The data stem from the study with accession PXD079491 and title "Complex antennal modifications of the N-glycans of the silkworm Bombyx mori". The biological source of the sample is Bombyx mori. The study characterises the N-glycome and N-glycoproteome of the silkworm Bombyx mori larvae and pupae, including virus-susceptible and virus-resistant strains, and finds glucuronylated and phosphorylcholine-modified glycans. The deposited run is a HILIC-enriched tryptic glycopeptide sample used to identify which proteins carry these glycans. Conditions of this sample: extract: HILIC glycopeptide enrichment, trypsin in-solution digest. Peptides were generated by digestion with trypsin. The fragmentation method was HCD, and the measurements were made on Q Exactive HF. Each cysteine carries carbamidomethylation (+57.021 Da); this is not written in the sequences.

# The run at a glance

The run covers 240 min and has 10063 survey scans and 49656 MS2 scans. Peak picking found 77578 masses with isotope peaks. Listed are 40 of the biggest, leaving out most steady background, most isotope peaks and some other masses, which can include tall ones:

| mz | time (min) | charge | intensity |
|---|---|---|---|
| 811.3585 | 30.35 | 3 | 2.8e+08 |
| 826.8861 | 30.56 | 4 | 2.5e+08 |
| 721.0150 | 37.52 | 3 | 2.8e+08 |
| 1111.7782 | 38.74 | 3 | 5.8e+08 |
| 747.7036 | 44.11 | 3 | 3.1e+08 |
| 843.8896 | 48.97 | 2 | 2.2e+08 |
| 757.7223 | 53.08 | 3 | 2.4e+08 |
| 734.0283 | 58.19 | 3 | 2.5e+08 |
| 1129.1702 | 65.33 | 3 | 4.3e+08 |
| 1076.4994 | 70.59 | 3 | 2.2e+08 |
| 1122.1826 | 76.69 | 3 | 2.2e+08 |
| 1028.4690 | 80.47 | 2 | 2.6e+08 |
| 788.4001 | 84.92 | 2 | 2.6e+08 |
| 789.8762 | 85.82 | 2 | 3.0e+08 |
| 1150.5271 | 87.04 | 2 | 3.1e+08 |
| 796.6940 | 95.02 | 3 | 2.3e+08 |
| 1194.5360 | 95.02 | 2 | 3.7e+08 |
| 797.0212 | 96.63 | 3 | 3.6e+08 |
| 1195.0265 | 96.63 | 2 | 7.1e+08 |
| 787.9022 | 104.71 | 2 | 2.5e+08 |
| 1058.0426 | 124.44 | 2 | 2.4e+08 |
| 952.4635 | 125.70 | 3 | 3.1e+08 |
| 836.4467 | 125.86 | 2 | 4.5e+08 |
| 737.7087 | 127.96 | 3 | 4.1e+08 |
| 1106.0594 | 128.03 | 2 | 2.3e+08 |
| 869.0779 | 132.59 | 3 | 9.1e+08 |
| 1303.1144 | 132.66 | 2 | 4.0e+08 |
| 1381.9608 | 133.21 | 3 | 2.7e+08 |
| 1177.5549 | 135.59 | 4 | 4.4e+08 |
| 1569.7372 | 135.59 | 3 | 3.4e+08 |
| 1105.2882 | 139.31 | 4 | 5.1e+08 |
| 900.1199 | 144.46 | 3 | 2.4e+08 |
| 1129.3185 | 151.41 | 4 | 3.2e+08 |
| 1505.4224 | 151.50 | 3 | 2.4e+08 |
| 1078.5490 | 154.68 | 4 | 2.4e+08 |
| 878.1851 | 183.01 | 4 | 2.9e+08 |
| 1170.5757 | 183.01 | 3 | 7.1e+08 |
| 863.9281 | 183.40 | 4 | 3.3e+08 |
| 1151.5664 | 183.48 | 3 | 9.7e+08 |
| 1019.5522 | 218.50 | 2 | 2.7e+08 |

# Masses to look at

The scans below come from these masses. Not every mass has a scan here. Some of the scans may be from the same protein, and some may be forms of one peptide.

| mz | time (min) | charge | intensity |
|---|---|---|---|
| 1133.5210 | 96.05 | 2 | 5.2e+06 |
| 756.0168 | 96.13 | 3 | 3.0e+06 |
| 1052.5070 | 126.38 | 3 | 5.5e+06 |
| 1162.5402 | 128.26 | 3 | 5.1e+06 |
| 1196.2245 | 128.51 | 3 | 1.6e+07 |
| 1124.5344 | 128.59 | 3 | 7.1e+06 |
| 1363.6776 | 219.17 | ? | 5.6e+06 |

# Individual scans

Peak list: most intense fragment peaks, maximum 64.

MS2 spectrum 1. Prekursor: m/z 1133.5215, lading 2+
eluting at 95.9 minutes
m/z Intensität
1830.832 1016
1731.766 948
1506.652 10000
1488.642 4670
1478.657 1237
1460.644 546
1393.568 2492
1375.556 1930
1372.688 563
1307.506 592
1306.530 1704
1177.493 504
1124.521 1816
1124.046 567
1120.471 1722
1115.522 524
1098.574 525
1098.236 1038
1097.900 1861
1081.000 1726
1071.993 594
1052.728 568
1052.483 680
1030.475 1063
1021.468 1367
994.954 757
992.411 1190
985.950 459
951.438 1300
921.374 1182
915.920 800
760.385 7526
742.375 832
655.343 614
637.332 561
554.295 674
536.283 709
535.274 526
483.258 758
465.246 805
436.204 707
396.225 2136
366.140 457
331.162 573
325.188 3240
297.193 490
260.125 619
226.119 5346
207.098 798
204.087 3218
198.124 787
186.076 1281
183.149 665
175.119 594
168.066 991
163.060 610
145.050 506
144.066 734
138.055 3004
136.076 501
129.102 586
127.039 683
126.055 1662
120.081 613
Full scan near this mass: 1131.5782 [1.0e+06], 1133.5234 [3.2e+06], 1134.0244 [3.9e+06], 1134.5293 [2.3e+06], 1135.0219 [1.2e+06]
Fragment assignments:
mz,ion
120.081,imm. F
136.076,imm. Y
198.124,int PQ-CO
207.098,y2
226.119,int PQ
260.125,y3-H2O
325.188,int PQV
331.162,int ASAT
396.225,int PQVA
436.204,y5
483.258,int PQVAS
535.274,y6
554.295,int PQVASA
742.375,y8-H2O
760.385,y8
915.920,b17++
921.374,b8
951.438,b18++
985.950,b19-H2O++
992.411,b9
994.954,b19++
1021.468,b20-H2O++
1030.475,b20++
1071.993,b21-H2O++
1081.000,b21++
1120.471,b10
1124.521,prec-H2O++
1177.493,b11
1306.530,b12
1375.556,b13-H2O
1393.568,b13
1478.657,a14
1488.642,b14-H2O
1506.652,b14
1731.766,b16
1830.832,b17
Candidate sequences:
1) FADETGYHAQGESIPQVASATS (prob. 99%)
Source protein: Cuticle protein (BMWCP11, Q1XGY6)

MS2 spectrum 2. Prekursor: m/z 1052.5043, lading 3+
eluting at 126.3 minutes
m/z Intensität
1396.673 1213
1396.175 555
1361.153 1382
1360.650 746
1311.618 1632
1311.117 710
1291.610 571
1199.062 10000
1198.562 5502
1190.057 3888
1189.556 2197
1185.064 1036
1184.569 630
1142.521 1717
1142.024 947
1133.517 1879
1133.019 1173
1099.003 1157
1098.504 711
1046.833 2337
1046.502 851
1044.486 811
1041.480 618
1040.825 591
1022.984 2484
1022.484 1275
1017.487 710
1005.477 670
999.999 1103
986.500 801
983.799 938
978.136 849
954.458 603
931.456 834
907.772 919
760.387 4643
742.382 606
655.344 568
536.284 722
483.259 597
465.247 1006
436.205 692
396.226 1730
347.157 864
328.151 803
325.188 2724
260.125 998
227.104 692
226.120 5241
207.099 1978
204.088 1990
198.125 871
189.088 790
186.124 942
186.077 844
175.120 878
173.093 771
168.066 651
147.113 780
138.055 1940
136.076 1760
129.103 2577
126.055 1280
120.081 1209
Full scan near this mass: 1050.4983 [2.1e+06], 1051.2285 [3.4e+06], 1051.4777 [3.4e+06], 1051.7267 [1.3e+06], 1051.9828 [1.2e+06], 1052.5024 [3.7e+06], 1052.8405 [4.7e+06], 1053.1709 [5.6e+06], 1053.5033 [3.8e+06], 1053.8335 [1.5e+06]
Against scan 1, this peptide measures about 889.46 Da heavier. Recurring here: scan 1's y2, y5 and y8. Moved by the same mass, divided by the ion's charge: scan 1's b17++ to 1360.650 (b25++ here), b18++ to 1396.175 (b26++ here).
Fragment assignments:
mz,ion
120.081,imm. F
136.076,imm. Y
186.124,b2
189.088,y2-H2O
207.099,y2
260.125,y3-H2O
325.188,int PQV
328.151,int PET
347.157,y4-H2O
396.226,int PQVA
436.205,y5
483.259,int PQVAS
742.382,y8-H2O
760.387,y8
1005.477,b18++
1046.502,prec-H2O+++
1046.833,prec-NH3+++
1098.504,b20++
1099.003,b20++ 13C
1133.019,b21-H2O++
1133.517,y22++
1142.024,b21++
1142.521,b21++ 13C
1189.556,b22-H2O++
1190.057,b22-NH3++
1198.562,b22++
1199.062,b22++ 13C
1311.117,b24++
1311.618,b24++ 13C
1360.650,b25++
1361.153,b25++ 13C
1396.175,b26++
1396.673,b26++ 13C
Candidate sequences:
1) GKPETITYFADETGYHAQGESIPQVASATS (prob. 90%)
Source protein: Cuticle protein (BMWCP11, Q1XGY6)

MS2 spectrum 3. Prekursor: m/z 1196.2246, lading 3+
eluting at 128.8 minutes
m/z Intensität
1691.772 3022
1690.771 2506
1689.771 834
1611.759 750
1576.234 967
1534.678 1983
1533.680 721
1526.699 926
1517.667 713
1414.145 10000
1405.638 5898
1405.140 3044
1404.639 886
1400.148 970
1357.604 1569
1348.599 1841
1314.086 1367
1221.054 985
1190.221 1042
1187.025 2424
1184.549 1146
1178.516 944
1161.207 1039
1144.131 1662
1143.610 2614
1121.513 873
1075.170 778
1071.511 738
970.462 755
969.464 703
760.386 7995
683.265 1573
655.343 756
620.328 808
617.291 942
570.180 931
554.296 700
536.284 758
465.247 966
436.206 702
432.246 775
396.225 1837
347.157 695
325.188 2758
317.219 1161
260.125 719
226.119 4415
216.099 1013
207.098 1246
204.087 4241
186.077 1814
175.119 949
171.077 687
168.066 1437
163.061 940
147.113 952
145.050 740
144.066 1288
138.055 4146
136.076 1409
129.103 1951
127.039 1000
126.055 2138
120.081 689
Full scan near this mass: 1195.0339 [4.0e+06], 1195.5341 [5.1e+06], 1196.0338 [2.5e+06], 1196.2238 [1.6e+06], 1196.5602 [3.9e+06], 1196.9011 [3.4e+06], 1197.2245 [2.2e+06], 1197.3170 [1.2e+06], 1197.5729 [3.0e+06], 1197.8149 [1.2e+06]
Compared with scan 2, this peptide measures about 431.16 Da heavier. Recurring here: that scan's y2, y5 and y8. Moved by the same mass, divided by the ion's charge: that scan's b2 to 617.291 (b6 here), b18++ to 1221.054 (b22++ here), b20++ to 1314.086 (b24++ here), b21++ to 1357.604 (b25++ here), b22++ to 1414.145 (b26++ here).
Fragment assignments:
mz,ion
120.081,imm. F
136.076,imm. Y
207.098,y2
216.099,b2
226.119,int PQ
260.125,y3-H2O
325.188,int PQV
347.157,y4-H2O
396.225,int PQVA
436.206,y5
554.296,int PQVASA
617.291,b6
760.386,y8
1121.513,b20++
1190.221,prec-H2O+++
1221.054,b22++
1314.086,b24++
1348.599,b25-H2O++
1357.604,b25++
1405.140,b26-H2O++
1405.638,b26-NH3++
1414.145,b26++
1526.699,b28++
1576.234,b29++
1611.759,b30++
Candidate sequences:
1) TNTDGKPETITYFADETGYHAQGESIPQVASATS (prob. 90%)
Source protein: Cuticle protein (BMWCP11, Q1XGY6)

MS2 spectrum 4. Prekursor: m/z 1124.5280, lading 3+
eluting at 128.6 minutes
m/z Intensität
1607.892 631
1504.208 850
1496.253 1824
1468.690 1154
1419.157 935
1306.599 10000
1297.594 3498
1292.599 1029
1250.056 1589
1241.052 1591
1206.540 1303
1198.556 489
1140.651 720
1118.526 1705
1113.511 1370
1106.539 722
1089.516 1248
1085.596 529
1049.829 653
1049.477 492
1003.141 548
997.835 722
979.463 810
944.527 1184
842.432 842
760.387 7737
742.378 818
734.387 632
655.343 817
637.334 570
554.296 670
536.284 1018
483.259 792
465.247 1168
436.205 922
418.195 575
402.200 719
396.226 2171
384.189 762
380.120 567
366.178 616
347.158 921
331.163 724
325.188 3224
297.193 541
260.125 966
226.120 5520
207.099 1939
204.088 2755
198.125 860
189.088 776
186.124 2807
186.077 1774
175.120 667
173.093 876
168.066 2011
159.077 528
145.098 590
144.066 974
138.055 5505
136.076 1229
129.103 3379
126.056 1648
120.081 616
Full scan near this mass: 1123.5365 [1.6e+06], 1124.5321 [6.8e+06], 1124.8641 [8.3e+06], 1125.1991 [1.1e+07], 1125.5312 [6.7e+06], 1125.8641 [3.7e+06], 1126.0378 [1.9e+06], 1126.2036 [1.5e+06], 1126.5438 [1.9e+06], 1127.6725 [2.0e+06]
Relative to scan 3, the neutral mass is about 215.09 Da lighter. Shared peaks include scan 3's y2, y5 and y8. Shifted by that mass, divided by the ion's charge: scan 3's b6 to 402.200 (b4 here), b22++ to 1113.511 (b20++ here), b24++ to 1206.540 (b22++ here), b25++ to 1250.056 (b23++ here), b26++ to 1306.599 (b24++ here).
Fragment assignments:
mz,ion
120.081,imm. F
136.076,imm. Y
145.098,int AT-CO
159.077,int TG
173.093,int AT
186.124,int GK
189.088,a2
198.125,int PQ-CO
207.099,y2
226.120,int PQ
260.125,y3-H2O
325.188,int PQV
331.163,int ASAT
347.158,y4-H2O
384.189,b4-H2O
396.226,int PQVA
402.200,b4
418.195,y5-H2O
436.205,y5
483.259,int PQVAS
554.296,int PQVASA
742.378,y8-H2O
760.387,y8
842.432,b8
1049.477,b19++
1089.516,b10-NH3
1106.539,b10
1113.511,b20++
1118.526,prec-H2O+++
1206.540,b22++
1241.052,b23-H2O++
1250.056,b23++
1297.594,b24-H2O++
1306.599,b24++
1419.157,b26++
1468.690,b27++
1504.208,b28++
Candidate sequences:
1) TDGKPETITYFADETGYHAQGESIPQVASATS (prob. 90%)
Source protein: Cuticle protein (BMWCP11, Q1XGY6)

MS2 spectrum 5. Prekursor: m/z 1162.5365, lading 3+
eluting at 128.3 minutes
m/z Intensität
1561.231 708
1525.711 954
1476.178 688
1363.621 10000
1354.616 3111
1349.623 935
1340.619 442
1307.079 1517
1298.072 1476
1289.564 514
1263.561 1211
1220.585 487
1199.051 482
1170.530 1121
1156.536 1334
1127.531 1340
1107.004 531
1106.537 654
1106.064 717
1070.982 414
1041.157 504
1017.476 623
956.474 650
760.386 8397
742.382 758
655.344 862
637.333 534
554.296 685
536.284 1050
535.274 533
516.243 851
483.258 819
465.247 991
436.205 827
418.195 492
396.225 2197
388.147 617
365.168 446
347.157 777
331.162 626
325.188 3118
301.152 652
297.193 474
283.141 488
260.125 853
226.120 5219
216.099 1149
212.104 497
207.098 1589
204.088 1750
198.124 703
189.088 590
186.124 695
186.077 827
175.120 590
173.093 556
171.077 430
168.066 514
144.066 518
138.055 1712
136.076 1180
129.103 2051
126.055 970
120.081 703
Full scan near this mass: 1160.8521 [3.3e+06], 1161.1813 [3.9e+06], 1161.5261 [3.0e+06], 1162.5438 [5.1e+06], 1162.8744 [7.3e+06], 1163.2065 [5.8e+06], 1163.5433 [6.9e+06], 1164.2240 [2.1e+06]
Relative to scan 3, this peptide measures about 101.06 Da lighter. The peaks in common include scan 3's y2, y5 and y8. Moved by the same mass, divided by the ion's charge: scan 3's b20++ to 1070.982 (b19++ here), b22++ to 1170.530 (b21++ here), b24++ to 1263.561 (b23++ here), b25++ to 1307.079 (b24++ here), b26++ to 1363.621 (b25++ here).
Fragment assignments:
mz,ion
120.081,imm. F
136.076,imm. Y
173.093,int AT
186.124,int GK
189.088,y2-H2O
198.124,int PQ-CO
207.098,y2
216.099,b2
226.120,int PQ
260.125,y3-H2O
301.152,int DGK
325.188,int PQV
331.162,int ASAT
347.157,y4-H2O
365.168,y4
388.147,b4
396.225,int PQVA
418.195,y5-H2O
436.205,y5
483.258,int PQVAS
516.243,b5
535.274,y6
554.296,int PQVASA
742.382,y8-H2O
760.386,y8
956.474,b9
1070.982,b19++
1156.536,prec-H2O+++
1170.530,b21++
1199.051,b22++
1220.585,b11
1263.561,b23++
1298.072,b24-H2O++
1307.079,b24++
1354.616,b25-H2O++
1363.621,b25++
1476.178,b27++
1525.711,b28++
1561.231,b29++
Candidate sequences:
1) NTDGKPETITYFADETGYHAQGESIPQVASATS (prob. 90%)
Source protein: Cuticle protein (BMWCP11, Q1XGY6)

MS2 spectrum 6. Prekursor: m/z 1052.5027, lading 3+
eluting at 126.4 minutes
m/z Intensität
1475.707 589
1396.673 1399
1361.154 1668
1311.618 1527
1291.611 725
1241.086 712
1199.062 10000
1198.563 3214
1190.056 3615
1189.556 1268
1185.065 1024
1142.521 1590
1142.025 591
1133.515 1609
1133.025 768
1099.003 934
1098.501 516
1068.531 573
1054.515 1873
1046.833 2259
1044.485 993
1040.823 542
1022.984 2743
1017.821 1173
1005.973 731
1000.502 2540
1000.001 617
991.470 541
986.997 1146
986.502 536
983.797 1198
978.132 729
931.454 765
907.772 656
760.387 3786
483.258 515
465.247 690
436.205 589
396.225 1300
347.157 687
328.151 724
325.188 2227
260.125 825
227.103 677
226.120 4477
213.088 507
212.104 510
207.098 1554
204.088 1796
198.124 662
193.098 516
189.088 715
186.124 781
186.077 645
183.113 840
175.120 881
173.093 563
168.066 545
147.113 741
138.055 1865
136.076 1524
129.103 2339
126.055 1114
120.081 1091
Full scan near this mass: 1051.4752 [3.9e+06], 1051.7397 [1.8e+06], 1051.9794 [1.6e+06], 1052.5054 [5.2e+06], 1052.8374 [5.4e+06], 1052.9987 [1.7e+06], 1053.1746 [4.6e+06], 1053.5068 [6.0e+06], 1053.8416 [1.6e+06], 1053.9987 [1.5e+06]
Same precursor as scan 2 and at about the same time. Recurring here: scan 2's b2, b20++, b21++, b22++, y2, y5, y8 and y22++.
Fragment assignments:
mz,ion
120.081,imm. F
136.076,imm. Y
186.124,b2
189.088,y2-H2O
207.098,y2
260.125,y3-H2O
325.188,int PQV
328.151,int PET
347.157,y4-H2O
396.225,int PQVA
436.205,y5
483.258,int PQVAS
760.387,y8
1046.833,prec-NH3+++
1098.501,b20++
1099.003,b20++ 13C
1133.515,y22++
1142.025,b21++
1142.521,b21++ 13C
1189.556,b22-H2O++
1190.056,b22-NH3++
1198.563,b22++
Candidate sequences:
1) GKPETITYFADETGYHAQGESIPQVASATS (prob. 60%)
Source protein: Cuticle protein (BMWCP11, Q1XGY6), if the peptide is right

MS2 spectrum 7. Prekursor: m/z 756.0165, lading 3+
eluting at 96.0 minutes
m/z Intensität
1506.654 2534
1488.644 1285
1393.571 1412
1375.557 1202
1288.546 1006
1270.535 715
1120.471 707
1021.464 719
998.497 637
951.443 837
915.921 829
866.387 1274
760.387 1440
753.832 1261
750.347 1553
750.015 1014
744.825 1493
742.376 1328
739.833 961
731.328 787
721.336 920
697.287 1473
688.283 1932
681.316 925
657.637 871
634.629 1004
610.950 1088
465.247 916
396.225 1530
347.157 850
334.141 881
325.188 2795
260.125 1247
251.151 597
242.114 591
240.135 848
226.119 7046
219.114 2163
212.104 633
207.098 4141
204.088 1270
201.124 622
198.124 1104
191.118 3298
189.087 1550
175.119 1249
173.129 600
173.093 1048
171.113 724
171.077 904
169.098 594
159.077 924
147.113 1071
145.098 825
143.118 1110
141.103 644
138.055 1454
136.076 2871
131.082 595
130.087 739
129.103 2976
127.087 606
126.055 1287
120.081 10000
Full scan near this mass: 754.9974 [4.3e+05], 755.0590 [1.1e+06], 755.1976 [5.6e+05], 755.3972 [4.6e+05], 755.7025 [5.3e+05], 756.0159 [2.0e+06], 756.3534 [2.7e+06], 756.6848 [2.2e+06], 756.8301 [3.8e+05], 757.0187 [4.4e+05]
Same neutral mass as scan 1, in a different charge state and at about the same time. The peaks in common include that scan's b10, b13, b14, b17++, b18++, y2 and y8.
Fragment assignments:
mz,ion
120.081,imm. F
131.082,int TG-CO
136.076,imm. Y
143.118,int VA-CO
145.098,int AT-CO
159.077,int TG
171.113,int VA
173.093,int AT
173.129,int SI-CO
189.087,y2-H2O
191.118,a2
198.124,int PQ-CO
201.124,int SI
207.098,y2
219.114,b2
226.119,int PQ
260.125,y3-H2O
325.188,int PQV
334.141,b3
347.157,y4-H2O
396.225,int PQVA
688.283,b13-H2O++
697.287,b13++
742.376,y8-H2O
744.825,b14-H2O++
750.015,prec-H2O+++
750.347,prec-NH3+++
753.832,b14++
760.387,y8
866.387,b16++
915.921,b17++
951.443,b18++
1021.464,b20-H2O++
1120.471,b10
1375.557,b13-H2O
1393.571,b13
1488.644,b14-H2O
1506.654,b14
Candidate sequences:
1) FADETGYHAQGESIPQVASATS (prob. 90%)
Source protein: Cuticle protein (BMWCP11, Q1XGY6)

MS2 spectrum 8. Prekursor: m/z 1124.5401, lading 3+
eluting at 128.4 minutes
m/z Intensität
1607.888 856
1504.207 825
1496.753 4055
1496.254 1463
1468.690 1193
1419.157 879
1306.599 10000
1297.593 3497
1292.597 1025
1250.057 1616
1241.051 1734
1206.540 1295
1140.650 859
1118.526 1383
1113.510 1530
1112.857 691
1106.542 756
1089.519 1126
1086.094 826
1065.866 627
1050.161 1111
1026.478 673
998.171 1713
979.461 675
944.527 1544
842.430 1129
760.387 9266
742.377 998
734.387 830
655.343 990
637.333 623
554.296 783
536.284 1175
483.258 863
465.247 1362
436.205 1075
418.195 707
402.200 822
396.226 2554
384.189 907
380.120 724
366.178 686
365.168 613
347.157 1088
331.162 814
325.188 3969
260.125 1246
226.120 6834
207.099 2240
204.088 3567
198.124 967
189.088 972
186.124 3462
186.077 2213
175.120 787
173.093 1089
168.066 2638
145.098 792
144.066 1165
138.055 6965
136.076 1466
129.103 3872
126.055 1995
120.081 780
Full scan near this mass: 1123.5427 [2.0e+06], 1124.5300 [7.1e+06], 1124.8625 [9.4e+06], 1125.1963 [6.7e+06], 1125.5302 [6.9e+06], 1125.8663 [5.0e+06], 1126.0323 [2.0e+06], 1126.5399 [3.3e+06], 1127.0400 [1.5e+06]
The same precursor as scan 4 and at about the same time. Shared peaks include that scan's b23++, b24++, b26++, b27++, b28++, y2, y5 and y8.
Fragment assignments:
mz,ion
120.081,imm. F
136.076,imm. Y
145.098,int AT-CO
173.093,int AT
186.124,int GK
189.088,a2
198.124,int PQ-CO
207.099,y2
226.120,int PQ
260.125,y3-H2O
325.188,int PQV
331.162,int ASAT
347.157,y4-H2O
365.168,y4
384.189,b4-H2O
396.226,int PQVA
402.200,b4
418.195,y5-H2O
436.205,y5
483.258,int PQVAS
554.296,int PQVASA
742.377,y8-H2O
760.387,y8
842.430,b8
1089.519,b10-NH3
1106.542,b10
1113.510,b20++
1118.526,prec-H2O+++
1206.540,b22++
1241.051,b23-H2O++
1250.057,b23++
1297.593,b24-H2O++
1306.599,b24++
1419.157,b26++
1468.690,b27++
1504.207,b28++
Candidate sequences:
1) TDGKPETITYFADETGYHAQGESIPQVASATS (prob. 90%)
Source protein: Cuticle protein (BMWCP11, Q1XGY6)

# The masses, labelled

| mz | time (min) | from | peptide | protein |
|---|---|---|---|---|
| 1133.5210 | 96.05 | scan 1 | FADETGYHAQGESIPQVASATS | BMWCP11 |
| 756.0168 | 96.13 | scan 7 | FADETGYHAQGESIPQVASATS | BMWCP11 |
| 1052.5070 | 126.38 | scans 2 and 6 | GKPETITYFADETGYHAQGESIPQVASATS | BMWCP11 |
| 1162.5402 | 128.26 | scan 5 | NTDGKPETITYFADETGYHAQGESIPQVASATS | BMWCP11 |
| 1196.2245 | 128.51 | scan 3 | TNTDGKPETITYFADETGYHAQGESIPQVASATS | BMWCP11 |
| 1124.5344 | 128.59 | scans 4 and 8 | TDGKPETITYFADETGYHAQGESIPQVASATS | BMWCP11 |
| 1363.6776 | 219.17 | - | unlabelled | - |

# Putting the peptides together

- Scans 1, 2, 3, 4, 5, 7 and 8: 5 peptides of Cuticle protein (BMWCP11, Q1XGY6). These scans cover residues 81-114 of its 114 residues. Scan 6 may belong here too.